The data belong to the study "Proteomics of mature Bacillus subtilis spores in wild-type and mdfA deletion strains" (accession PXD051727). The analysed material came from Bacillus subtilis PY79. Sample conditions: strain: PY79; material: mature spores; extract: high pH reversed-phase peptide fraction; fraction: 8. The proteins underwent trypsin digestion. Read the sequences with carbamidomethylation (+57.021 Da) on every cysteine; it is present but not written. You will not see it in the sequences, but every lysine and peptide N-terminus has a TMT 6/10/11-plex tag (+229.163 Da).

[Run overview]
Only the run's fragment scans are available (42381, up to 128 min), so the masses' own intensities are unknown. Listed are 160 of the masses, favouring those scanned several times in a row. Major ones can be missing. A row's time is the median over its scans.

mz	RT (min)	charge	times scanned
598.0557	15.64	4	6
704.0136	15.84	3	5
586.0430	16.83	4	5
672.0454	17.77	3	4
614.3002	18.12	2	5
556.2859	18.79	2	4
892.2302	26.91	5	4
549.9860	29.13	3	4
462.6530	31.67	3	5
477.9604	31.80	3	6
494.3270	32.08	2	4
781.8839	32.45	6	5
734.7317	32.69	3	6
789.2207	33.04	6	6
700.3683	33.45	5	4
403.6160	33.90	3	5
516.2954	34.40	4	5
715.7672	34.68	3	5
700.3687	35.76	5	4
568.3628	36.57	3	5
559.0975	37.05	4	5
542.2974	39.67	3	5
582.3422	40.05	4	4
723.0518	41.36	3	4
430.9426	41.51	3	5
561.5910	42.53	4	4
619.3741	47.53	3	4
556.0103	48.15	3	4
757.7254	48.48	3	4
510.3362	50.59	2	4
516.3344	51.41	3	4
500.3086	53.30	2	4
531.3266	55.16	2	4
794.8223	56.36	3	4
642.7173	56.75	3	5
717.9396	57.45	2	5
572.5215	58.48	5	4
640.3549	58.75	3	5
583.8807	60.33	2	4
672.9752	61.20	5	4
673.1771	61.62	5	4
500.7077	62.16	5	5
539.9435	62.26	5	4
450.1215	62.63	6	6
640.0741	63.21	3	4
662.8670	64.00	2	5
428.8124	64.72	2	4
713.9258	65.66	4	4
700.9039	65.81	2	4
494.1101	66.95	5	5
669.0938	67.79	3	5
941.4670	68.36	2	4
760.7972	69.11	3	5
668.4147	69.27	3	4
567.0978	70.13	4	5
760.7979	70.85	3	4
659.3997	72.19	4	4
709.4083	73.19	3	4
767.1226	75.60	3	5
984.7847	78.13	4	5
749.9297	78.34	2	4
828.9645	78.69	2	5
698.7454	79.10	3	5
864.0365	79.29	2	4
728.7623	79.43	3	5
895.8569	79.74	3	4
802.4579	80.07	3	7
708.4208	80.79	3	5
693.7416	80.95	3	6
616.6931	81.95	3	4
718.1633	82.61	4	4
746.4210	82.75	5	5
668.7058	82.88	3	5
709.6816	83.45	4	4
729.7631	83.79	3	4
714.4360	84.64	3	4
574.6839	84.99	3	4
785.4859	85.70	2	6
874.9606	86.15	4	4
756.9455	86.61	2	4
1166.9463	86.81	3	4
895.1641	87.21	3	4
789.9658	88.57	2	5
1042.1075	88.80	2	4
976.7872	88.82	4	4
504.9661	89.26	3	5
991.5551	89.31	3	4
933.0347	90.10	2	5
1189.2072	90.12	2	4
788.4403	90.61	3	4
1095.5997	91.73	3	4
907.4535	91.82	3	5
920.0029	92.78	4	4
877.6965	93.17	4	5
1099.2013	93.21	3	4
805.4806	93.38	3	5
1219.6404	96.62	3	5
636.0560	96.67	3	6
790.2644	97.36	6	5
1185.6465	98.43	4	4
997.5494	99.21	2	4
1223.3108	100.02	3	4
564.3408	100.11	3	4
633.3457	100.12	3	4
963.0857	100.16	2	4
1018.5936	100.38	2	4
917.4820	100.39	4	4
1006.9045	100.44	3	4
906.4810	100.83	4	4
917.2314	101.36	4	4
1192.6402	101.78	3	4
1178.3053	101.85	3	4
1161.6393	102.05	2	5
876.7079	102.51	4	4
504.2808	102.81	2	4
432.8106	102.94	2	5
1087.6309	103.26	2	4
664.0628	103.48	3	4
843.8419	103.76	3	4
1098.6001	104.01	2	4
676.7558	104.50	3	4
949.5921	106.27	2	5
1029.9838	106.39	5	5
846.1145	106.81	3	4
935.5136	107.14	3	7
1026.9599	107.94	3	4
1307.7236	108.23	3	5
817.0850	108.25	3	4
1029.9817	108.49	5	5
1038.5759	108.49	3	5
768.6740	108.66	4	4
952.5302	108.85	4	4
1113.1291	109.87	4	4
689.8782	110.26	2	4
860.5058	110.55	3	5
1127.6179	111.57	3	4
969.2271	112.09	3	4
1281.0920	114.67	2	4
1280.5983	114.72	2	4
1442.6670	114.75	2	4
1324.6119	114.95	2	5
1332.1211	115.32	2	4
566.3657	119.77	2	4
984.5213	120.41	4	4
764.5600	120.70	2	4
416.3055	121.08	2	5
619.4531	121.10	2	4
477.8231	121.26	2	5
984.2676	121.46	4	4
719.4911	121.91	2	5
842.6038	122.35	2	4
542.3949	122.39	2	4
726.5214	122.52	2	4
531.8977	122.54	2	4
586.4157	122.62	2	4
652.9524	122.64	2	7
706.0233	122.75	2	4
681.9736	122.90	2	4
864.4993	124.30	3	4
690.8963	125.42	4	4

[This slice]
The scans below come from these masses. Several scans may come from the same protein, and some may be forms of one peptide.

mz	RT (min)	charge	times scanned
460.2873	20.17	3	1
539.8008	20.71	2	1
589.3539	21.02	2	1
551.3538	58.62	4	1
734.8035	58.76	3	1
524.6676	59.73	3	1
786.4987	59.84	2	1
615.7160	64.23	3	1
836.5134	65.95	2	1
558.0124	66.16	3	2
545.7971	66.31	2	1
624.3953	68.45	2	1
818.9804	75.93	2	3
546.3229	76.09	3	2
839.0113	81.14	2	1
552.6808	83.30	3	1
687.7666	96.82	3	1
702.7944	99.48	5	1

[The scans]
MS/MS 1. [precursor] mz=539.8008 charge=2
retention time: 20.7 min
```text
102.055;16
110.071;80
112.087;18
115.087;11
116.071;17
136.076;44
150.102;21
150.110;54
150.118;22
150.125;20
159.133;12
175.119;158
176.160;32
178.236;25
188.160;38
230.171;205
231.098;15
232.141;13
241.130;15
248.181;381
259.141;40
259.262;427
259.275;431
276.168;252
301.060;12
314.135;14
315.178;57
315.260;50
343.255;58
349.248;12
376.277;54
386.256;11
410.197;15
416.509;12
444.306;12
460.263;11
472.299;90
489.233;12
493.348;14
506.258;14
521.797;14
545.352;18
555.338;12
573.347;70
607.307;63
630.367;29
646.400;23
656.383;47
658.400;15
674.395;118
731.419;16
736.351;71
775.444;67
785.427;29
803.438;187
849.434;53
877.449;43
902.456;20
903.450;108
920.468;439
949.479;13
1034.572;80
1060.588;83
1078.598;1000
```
Peaks accounted for:
y1	175.119
y2	276.168
y4	506.258
y5	607.307
y6	736.351
b1	343.255
b2	472.299
b3	573.347
b4	674.395
b5	803.438
y2-17	259.141
y4-17	489.233
b3-18	555.338
b4-18	656.383
b5-18	785.427
a1	315.260
a2	444.306
a3	545.352
a4	646.400
a5	775.444
p	1078.598
imm. E	102.055
imm. R-17	112.087
cleaved tag	230.171
Matches: {"IETTETR": 0.99}

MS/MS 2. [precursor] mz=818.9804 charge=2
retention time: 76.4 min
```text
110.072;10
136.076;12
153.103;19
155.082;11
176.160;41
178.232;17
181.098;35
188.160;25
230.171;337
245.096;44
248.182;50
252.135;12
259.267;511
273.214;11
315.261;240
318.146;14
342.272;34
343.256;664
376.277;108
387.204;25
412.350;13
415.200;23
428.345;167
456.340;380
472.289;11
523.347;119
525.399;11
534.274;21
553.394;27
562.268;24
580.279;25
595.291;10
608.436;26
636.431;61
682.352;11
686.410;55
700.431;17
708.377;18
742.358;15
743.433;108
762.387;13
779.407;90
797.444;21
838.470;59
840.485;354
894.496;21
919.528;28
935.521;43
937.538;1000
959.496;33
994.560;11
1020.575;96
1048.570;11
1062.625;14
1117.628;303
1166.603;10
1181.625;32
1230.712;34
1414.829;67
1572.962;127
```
Peaks accounted for:
y1	376.277
y2	523.347
y3	686.410
y4	743.433
y5	840.485
y6	937.538
y8	1181.625
b1	343.256
b2	456.340
b3	553.394
b4	700.431
y7-64	1020.575
y7-17^2	534.274
y8-64	1117.628
y9-64	1230.712
b4-64	636.431
a1	315.261
a2	428.345
a3	525.399
internal-PG	155.082
internal-PM(+15.99)	245.096
internal-PPG	252.135
internal-PGY	318.146
internal-PPGY	415.200
internal-PPGYF	562.268
imm. Y	136.076
cleaved tag	230.171
Matches: {"LIPM(+15.99)PPGYFK": 0.99}

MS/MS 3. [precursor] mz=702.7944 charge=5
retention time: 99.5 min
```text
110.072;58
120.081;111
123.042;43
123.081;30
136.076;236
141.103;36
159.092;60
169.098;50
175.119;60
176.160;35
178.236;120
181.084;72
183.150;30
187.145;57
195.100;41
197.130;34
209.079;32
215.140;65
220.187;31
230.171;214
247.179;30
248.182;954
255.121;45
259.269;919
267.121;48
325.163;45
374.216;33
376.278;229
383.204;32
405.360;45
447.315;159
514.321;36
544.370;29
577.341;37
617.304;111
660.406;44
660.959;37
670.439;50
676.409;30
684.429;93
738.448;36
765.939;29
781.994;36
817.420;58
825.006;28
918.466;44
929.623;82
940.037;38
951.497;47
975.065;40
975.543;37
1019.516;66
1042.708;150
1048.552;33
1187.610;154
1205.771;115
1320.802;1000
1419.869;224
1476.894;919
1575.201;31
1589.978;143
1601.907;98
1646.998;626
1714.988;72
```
Peaks accounted for: no assignments
Matches: not identified

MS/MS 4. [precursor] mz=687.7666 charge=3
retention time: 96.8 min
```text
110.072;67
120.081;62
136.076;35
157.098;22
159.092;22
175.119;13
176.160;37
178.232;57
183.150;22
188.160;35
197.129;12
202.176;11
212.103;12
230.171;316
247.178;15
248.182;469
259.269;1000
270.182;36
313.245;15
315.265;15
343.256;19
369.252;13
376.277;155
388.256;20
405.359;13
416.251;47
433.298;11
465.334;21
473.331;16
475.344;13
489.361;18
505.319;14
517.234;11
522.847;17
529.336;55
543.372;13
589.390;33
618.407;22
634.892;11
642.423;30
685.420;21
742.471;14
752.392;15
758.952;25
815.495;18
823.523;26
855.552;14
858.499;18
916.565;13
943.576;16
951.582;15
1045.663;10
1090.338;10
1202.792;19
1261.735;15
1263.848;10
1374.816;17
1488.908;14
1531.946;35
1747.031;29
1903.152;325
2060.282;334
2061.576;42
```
Peaks accounted for:
y1	376.277
y2	505.319
y3	618.407
y6	1202.792
y9	1531.946
b1	416.251
b2	529.336
b3	642.423
b5	858.499
a1	388.256
p	2060.282
imm. W	159.092
cleaved tag	230.171
Matches: {"WLLSELNKLEK as its M+1 isotope": 0.90}

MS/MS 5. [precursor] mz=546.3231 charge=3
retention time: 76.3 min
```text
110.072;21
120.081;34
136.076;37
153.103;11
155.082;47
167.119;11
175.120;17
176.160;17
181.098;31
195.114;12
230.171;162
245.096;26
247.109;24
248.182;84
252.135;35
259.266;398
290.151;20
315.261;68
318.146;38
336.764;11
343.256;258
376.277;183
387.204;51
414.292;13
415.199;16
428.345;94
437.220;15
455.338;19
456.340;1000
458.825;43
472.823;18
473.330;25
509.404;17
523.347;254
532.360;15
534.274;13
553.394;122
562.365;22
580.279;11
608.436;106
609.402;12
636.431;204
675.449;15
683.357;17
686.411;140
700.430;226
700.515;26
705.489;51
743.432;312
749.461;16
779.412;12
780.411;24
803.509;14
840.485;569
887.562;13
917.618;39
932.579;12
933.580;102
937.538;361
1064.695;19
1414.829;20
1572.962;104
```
The same neutral mass as scan 2, at another charge and at about the same time. Shared peaks include scan 2's b3, b4, y1, y2, y3, y4, y5 and y6.
Peaks accounted for:
y1	376.277
y2	523.347
y3	686.411
y4	743.432
y5	840.485
y6	937.538
b1	343.256
b2	456.340
b3	553.394
b4	700.430
y7-17^2	534.274
b4-64	636.431
b7-64	887.562
a1	315.261
a2	428.345
internal-PG	155.082
internal-PP-28	167.119
internal-PP	195.114
internal-PM(+15.99)	245.096
internal-PPG	252.135
internal-PGY	318.146
internal-PPGY	415.199
imm. F	120.081
imm. Y	136.076
cleaved tag	230.171
Matches: {"LIPM(+15.99)PPGYFK": 0.99}

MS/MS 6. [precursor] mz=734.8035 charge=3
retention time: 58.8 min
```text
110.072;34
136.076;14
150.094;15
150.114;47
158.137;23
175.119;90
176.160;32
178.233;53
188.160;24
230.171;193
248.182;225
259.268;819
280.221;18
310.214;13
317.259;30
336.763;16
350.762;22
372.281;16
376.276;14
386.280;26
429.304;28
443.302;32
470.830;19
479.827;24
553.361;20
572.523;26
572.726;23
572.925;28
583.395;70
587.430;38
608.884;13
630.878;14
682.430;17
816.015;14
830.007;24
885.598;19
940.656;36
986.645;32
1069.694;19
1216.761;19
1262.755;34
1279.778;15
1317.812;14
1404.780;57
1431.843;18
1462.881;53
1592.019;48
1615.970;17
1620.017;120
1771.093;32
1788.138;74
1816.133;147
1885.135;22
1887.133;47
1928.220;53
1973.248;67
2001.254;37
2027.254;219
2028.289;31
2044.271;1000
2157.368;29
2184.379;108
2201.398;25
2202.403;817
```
Peaks accounted for:
y1	175.119
y5	583.395
y6	940.656
y6^2	470.830
y7	1069.694
y8	1216.761
y8^2	608.884
y9	1317.812
y10	1431.843
y12	1615.970
b1	587.430
b2^2	350.762
b3^2	386.280
b4	885.598
b4^2	443.302
b5	986.645
b7	1262.755
b8	1620.017
b10	1816.133
b12	2028.289
a8	1592.019
a10	1788.138
p	2202.403
cleaved tag	230.171
Matches: {"KLANTFEKPVLVR": 0.99}

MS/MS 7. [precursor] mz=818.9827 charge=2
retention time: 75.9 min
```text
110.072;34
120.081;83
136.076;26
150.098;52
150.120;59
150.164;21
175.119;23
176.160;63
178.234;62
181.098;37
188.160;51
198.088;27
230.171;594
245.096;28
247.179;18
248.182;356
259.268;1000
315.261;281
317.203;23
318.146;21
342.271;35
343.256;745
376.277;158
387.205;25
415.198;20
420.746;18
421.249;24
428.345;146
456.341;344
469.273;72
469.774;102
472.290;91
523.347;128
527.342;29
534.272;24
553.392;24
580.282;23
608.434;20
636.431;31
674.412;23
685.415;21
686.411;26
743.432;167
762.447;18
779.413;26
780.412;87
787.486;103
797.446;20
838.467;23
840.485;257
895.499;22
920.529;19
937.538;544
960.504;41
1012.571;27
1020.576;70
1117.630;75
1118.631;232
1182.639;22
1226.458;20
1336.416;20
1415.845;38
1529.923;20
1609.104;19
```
The same neutral mass as scan 5, at another charge and at about the same time. Recurring here: scan 5's b2, b3, y1, y2, y3, y4, y5 and y6.
Peaks accounted for:
y1	376.277
y2	523.347
y3	686.411
y4	743.432
y5	840.485
y5^2	420.746
y6	937.538
y6^2	469.273
b1	343.256
b2	456.341
b3	553.392
y7-64	1020.576
y7-17^2	534.272
y8-64	1117.630
b4-64	636.431
a1	315.261
a2	428.345
internal-PM(+15.99)	245.096
internal-PGY	318.146
internal-PPGY	415.198
imm. F	120.081
imm. Y	136.076
cleaved tag	230.171
Matches: {"LIPM(+15.99)PPGYFK": 0.99}

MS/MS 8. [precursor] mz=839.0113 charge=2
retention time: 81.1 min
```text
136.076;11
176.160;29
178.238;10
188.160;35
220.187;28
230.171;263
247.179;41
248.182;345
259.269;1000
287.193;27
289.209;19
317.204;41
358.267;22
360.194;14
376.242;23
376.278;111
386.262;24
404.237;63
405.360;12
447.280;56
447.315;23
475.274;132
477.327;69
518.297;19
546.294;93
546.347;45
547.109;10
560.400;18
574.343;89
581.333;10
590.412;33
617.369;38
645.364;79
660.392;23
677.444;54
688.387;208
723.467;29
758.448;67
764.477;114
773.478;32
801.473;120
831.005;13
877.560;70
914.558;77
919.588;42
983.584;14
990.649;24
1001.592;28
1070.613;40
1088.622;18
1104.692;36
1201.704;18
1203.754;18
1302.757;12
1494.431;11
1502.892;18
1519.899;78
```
Peaks accounted for:
y1	376.278
y2	447.315
y3	560.400
y4	723.467
y6	919.588
b1	287.193
b2	386.262
b3	546.294
b4	645.364
b5	758.448
a2	358.267
a3	518.297
a4	617.369
imm. Y	136.076
cleaved tag	230.171
Matches: {"GVCVIPVYLAK": 0.90}

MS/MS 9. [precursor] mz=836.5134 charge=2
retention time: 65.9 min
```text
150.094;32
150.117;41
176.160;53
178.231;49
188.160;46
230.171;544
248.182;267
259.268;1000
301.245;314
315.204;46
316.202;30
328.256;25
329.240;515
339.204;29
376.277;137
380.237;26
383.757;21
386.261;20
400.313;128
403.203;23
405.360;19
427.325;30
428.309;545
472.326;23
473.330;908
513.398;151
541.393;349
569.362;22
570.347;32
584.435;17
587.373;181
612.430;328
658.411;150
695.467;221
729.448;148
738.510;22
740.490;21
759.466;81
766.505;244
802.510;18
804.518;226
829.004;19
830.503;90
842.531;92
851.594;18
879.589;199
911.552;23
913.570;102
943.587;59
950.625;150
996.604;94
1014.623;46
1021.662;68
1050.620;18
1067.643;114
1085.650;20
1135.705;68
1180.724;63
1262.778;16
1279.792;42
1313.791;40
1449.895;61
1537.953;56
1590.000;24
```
Peaks accounted for:
y1	376.277
y2	473.330
y3	587.373
y4	658.411
y5	729.448
y6	842.531
y7	913.570
b1	329.240
b2	428.309
b3	541.393
b4	612.430
b5	759.466
b6	830.503
b7	943.587
b8	1014.623
y3-18	569.362
y3-17	570.347
y8-64	996.604
y10-64	1180.724
y11-64	1279.792
b5-64	695.467
b6-64	766.505
b7-64	879.589
b8-64	950.625
b9-64	1021.662
b9-18	1067.643
b10-64	1135.705
a1	301.245
a2	400.313
a3	513.398
a4	584.435
a6	802.510
p-64^2	804.518
internal-IAM(+15.99)A	403.203
cleaved tag	230.171
Matches: {"VVIAM(+15.99)ALAANPK": 0.99}

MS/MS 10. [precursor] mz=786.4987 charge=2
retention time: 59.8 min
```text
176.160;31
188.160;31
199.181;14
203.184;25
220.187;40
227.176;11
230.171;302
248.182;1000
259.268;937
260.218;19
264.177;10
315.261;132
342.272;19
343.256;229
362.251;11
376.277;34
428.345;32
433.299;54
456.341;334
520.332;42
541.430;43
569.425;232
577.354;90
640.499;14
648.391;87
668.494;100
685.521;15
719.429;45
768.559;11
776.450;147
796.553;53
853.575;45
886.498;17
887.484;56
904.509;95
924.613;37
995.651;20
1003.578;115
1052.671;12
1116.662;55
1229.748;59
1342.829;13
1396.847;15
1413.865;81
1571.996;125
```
Peaks accounted for:
y1	376.277
y2	433.299
y3	520.332
y4	577.354
y5	648.391
y6	719.429
y7	776.450
y8	904.509
y9	1003.578
y10	1116.662
y11	1229.748
b1	343.256
b2	456.341
b3	569.425
b4	668.494
b5	796.553
b6	853.575
b7	924.613
b8	995.651
b9	1052.671
y8-18	886.498
y8-17	887.484
a1	315.261
a2	428.345
a3	541.430
a4	640.499
a5	768.559
p	1571.996
internal-LI-28	199.181
internal-LI	227.176
cleaved tag	230.171
Matches: {"ILIVQGAAGSGK": 0.99}

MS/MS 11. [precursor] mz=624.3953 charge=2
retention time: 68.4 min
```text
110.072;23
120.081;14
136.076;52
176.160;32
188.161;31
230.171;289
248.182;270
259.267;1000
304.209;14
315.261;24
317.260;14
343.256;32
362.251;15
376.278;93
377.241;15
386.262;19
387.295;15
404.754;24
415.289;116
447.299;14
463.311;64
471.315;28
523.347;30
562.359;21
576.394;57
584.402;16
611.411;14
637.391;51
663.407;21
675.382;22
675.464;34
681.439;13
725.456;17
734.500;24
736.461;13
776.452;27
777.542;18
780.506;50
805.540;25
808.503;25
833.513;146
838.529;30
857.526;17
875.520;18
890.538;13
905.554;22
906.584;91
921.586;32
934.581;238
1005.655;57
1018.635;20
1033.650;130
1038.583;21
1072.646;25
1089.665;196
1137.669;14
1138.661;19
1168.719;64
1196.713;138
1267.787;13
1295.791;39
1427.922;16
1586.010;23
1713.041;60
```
Peaks accounted for:
y1	376.278
y2	562.359
y3	663.407
y5	833.513
b1	343.256
b3	471.315
b4	584.402
a1	315.261
cleaved tag	230.171
Matches: {"LAGITWK as its M+1 isotope": 0.85, "none of these": 0.15}

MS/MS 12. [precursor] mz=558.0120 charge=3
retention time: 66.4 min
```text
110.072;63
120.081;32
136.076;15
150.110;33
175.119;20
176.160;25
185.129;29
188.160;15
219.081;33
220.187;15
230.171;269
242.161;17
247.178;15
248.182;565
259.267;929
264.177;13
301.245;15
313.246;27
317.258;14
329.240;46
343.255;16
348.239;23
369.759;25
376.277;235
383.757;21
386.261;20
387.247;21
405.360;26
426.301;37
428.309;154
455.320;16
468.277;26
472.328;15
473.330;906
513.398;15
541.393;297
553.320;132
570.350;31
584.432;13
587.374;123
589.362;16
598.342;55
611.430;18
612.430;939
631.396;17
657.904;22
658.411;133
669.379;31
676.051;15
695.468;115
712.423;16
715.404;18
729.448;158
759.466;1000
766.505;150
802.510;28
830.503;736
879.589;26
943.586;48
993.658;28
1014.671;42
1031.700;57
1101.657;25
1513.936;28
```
The same neutral mass as scan 9, in a different charge state and at about the same time. Recurring here: that scan's b5, b6, b7, y1, y2, y3, y4 and y5.
Peaks accounted for:
y1	376.277
y2	473.330
y3	587.374
y4	658.411
y5	729.448
b1	329.240
b2	428.309
b3	541.393
b4	612.430
b5	759.466
b6	830.503
b7	943.586
y2-18	455.320
y3-17	570.350
y5-17	712.423
b5-64	695.468
b6-64	766.505
b7-64	879.589
a1	301.245
a3	513.398
a4	584.432
a6	802.510
internal-IA	185.129
internal-AM(+15.99)	219.081
cleaved tag	230.171
Matches: {"VVIAM(+15.99)ALAANPK": 0.99}

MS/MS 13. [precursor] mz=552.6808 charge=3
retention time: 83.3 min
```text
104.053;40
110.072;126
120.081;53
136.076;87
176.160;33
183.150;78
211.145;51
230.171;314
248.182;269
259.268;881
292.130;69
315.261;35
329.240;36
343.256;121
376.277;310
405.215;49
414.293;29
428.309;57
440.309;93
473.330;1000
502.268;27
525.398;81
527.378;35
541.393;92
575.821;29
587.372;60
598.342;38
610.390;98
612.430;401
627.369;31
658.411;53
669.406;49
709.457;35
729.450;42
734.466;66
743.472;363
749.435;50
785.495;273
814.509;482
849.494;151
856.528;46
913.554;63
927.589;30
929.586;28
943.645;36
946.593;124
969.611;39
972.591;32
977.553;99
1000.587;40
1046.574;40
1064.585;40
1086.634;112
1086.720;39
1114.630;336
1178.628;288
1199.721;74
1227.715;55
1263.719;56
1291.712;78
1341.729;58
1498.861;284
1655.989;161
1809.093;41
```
Compared with scan 9, this peptide measures about 15.99 Da lighter. Recurring here: scan 9's b2, b3, b4, y1, y2, y3, y4 and y5. Moved by the same mass: scan 9's b5 to 743.472, b6 to 814.509, b7 to 927.589.
Peaks accounted for:
y1	376.277
y2	473.330
y3	587.372
y4	658.411
y5	729.450
b1	329.240
b2	428.309
b3	541.393
b4	612.430
b5	743.472
b6	814.509
b7	927.589
imm. M	104.053
cleaved tag	230.171
Matches: {"VVIAMALAANPK": 0.99}

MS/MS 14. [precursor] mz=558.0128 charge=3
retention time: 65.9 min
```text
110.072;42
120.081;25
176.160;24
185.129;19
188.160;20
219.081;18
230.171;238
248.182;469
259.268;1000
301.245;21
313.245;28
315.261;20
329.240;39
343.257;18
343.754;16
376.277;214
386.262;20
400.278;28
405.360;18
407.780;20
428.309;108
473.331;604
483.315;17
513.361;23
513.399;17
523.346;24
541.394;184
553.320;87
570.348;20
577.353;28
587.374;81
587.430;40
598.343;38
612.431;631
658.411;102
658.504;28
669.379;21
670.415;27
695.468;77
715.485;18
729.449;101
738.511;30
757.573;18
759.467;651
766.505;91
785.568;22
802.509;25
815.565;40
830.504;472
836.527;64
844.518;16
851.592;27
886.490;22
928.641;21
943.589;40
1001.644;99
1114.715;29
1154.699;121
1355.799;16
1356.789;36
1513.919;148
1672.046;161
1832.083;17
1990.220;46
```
The same precursor as scan 12. Shared peaks include scan 12's b5, b6, b7, y1, y2, y3, y4 and y5.
Peaks accounted for:
y1	376.277
y2	473.331
y3	587.374
y4	658.411
y5	729.449
b1	329.240
b2	428.309
b3	541.394
b4	612.431
b5	759.467
b6	830.504
b7	943.589
y3-17	570.348
b5-64	695.468
b6-64	766.505
a1	301.245
a3	513.399
a6	802.509
internal-IA	185.129
internal-AM(+15.99)	219.081
cleaved tag	230.171
Matches: {"VVIAM(+15.99)ALAANPK": 0.99}

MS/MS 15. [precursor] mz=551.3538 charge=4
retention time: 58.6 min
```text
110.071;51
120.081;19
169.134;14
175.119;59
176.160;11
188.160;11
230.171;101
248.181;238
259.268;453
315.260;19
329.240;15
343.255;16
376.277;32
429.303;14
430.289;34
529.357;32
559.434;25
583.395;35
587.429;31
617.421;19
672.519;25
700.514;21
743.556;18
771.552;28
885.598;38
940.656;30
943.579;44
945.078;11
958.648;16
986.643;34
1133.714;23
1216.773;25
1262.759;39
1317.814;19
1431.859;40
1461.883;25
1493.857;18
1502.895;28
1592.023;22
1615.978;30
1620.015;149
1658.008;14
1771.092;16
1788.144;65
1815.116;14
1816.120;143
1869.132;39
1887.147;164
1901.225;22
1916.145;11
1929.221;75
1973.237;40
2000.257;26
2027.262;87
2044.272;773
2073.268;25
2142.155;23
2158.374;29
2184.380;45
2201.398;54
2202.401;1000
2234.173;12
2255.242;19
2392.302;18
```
The same neutral mass as scan 6, at another charge and at about the same time. The peaks in common include that scan's b8, y1, y5, y6, y8, y9, y10 and y12.
Peaks accounted for:
y1	175.119
y5	583.395
y6	940.656
y8	1216.773
y9	1317.814
y10	1431.859
y11	1502.895
y12	1615.978
b1	587.429
b2	700.514
b3	771.552
b4	885.598
b5	986.643
b6	1133.714
b7	1262.759
b8	1620.015
b11	1929.221
a1	559.434
a2	672.519
a3	743.556
a5	958.648
a8	1592.023
a11	1901.225
p	2202.401
imm. F	120.081
cleaved tag	230.171
Matches: {"KLANTFEKPVLVR": 0.99}

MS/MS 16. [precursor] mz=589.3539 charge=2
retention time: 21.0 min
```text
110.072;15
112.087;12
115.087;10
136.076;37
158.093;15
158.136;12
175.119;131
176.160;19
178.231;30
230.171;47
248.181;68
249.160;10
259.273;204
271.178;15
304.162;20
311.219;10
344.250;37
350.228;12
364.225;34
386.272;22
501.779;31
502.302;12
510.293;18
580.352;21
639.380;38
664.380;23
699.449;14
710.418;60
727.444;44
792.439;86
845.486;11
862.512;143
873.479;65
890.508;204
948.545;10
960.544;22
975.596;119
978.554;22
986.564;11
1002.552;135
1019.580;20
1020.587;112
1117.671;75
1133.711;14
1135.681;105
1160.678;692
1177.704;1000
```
Peaks accounted for:
y1	175.119
y6	664.380
y7	792.439
b1	386.272
b5	727.444
b5^2	364.225
b6	890.508
b7^2	502.302
y1-17	158.093
y2-17	271.178
b4-17	639.380
b5-17	710.418
b6-17	873.479
b7-17	986.564
a5	699.449
a6	862.512
p-18^2	580.352
p	1177.704
imm. R-17	112.087
imm. Y	136.076
cleaved tag	230.171
Matches: {"RQAAAYIR": 0.98}

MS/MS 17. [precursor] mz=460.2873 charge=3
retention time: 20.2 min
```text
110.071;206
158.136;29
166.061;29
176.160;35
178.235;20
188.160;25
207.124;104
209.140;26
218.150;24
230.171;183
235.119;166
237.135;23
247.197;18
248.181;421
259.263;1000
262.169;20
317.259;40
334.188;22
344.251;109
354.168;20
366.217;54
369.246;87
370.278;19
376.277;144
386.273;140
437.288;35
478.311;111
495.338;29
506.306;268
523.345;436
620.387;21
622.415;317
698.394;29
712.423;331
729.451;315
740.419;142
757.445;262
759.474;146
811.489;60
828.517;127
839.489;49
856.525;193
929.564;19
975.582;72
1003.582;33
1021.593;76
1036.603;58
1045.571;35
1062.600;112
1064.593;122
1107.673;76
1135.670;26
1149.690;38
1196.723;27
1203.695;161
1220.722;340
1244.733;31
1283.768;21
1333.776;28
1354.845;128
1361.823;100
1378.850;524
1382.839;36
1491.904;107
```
Peaks accounted for:
y1	376.277
y2	523.345
y3	622.415
y4	759.474
b1	386.273
b2^2	262.169
b3	620.387
b4	757.445
b6	1003.582
b2-17	506.306
b4-17	740.419
b5-17	839.489
a2	495.338
a4	729.451
a6	975.582
p	1378.850
internal-PHV	334.188
imm. H	110.071
cleaved tag	230.171
Matches: {"RHPHVFK": 0.99}

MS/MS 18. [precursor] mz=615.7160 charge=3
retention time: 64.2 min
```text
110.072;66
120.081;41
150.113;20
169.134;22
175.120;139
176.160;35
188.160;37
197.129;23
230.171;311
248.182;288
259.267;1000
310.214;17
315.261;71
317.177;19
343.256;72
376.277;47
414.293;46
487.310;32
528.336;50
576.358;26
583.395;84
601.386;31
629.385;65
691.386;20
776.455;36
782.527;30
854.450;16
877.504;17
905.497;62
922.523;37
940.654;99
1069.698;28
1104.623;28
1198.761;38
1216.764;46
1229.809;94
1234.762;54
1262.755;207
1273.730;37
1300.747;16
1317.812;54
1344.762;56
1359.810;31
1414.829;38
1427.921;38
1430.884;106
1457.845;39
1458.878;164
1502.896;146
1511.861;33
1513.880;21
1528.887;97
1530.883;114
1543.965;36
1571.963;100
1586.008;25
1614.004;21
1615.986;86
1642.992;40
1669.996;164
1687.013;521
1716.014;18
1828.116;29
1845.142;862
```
Against scan 15, the neutral mass is about 357.26 Da lighter. Recurring here: that scan's y1, y5, y6, y8, y9 and y11. Shifted by that mass: that scan's b2 to 343.256 (b1 here), b3 to 414.293 (b2 here), b4 to 528.336 (b3 here), b5 to 629.385 (b4 here), b6 to 776.455 (b5 here).
Peaks accounted for:
y1	175.120
y5	583.395
y6	940.654
y7	1069.698
y8	1216.764
y9	1317.812
y11	1502.896
b1	343.256
b2	414.293
b3	528.336
b4	629.385
b5	776.455
b6	905.497
b7	1262.755
b8	1359.810
b9	1458.878
b10	1571.963
y8-18	1198.761
y10-17	1414.829
a1	315.261
a4	601.386
a6	877.504
a7	1234.762
a9	1430.884
a10	1543.965
p	1845.142
internal-PVL	310.214
imm. F	120.081
cleaved tag	230.171
Matches: {"LANTFEKPVLVR": 0.99}

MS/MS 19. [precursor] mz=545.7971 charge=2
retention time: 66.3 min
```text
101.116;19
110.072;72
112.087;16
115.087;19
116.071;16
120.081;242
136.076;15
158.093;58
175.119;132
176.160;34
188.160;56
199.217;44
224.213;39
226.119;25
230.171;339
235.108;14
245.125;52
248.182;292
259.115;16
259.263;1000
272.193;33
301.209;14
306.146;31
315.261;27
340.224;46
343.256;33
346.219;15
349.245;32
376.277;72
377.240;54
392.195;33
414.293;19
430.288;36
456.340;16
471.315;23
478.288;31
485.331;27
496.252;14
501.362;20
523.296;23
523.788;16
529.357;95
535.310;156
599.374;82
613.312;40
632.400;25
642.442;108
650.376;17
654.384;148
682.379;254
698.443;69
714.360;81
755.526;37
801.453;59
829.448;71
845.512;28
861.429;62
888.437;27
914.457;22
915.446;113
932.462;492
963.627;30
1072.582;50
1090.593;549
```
Peaks accounted for:
y1	175.119
y5	613.312
y6	714.360
b1	377.240
b2	478.288
b3	535.310
b4	682.379
b5	829.448
y1-17	158.093
y2-17	245.125
y3-17	392.195
a1	349.245
a4	654.384
a5	801.453
p	1090.593
internal-TGF	306.146
imm. R-17	112.087
imm. F	120.081
cleaved tag	230.171
Matches: {"FTGFFSR": 0.99}

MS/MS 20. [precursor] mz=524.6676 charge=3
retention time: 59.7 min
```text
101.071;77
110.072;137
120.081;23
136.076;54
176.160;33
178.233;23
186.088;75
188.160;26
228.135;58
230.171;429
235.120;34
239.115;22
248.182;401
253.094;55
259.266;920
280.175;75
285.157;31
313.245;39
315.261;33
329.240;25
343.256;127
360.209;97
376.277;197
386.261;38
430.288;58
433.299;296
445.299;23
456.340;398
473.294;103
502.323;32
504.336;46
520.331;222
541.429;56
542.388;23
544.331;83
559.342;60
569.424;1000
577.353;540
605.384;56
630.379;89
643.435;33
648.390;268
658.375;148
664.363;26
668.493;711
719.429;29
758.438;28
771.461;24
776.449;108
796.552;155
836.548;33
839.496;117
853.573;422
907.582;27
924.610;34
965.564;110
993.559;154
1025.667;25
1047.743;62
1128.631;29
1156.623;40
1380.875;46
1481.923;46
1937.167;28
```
Same neutral mass as scan 10, at another charge and at about the same time. The peaks in common include scan 10's b7, y1, y2, y3, y4, y5, y6 and y7.
Peaks accounted for:
y1	376.277
y2	433.299
y3	520.331
y4	577.353
y5	648.390
y6	719.429
y7	776.449
b1	343.256
b2	456.340
b3	569.424
b4	668.493
b5	796.552
b6	853.573
b7	924.610
y3-18	502.323
y4-18	559.342
y4-18^2	280.175
y5-18	630.379
y7-18	758.438
b6-17	836.548
b7-17	907.582
a1	315.261
a3	541.429
internal-QG	186.088
internal-VQ	228.135
internal-VQG	285.157
imm. Q	101.071
cleaved tag	230.171
Matches: {"ILIVQGAAGSGK": 0.99}

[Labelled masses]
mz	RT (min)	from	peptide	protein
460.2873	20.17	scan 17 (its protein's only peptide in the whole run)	RHPHVFK	yabN (rests on one peptide)
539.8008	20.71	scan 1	IETTETR	rplQ
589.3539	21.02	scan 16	RQAAAYIR	rplQ
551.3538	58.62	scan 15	KLANTFEKPVLVR	oppD
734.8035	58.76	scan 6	KLANTFEKPVLVR	oppD
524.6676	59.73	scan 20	ILIVQGAAGSGK	helD
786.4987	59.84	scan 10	ILIVQGAAGSGK	helD
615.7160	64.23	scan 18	LANTFEKPVLVR	oppD
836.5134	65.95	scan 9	VVIAM(+15.99)ALAANPK	oppD
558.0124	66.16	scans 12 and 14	VVIAM(+15.99)ALAANPK	oppD
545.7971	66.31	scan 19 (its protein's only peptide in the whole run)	FTGFFSR	dsdA (rests on one peptide)
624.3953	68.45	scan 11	LAGITWK as its M+1 isotope	helD
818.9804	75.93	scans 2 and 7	LIPM(+15.99)PPGYFK	oppD
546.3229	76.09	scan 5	LIPM(+15.99)PPGYFK	oppD
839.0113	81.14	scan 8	GVCVIPVYLAK	helD
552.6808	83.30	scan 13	VVIAMALAANPK	oppD
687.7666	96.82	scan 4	WLLSELNKLEK as its M+1 isotope	helD
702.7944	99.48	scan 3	unknown	-

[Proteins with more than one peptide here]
- Scans 1 and 16: 2 peptides of Large ribosomal subunit protein bL17 (rplQ, P20277). These scans cover residues 30-36 and 60-67 of its 120 residues.
- Scans 2, 5, 6, 7, 9, 12, 13, 14, 15 and 18: 4 peptides of Oligopeptide transport ATP-binding protein OppD (oppD, P24136). These scans cover residues 60-69, 167-178 and 343-355 of its 358 residues.
- Scans 4, 8, 10, 11 and 20: 4 peptides of DNA helicase IV (helD, O32215). These scans cover residues 228-239, 330-336, 398-408 and 703-713 of its 774 residues.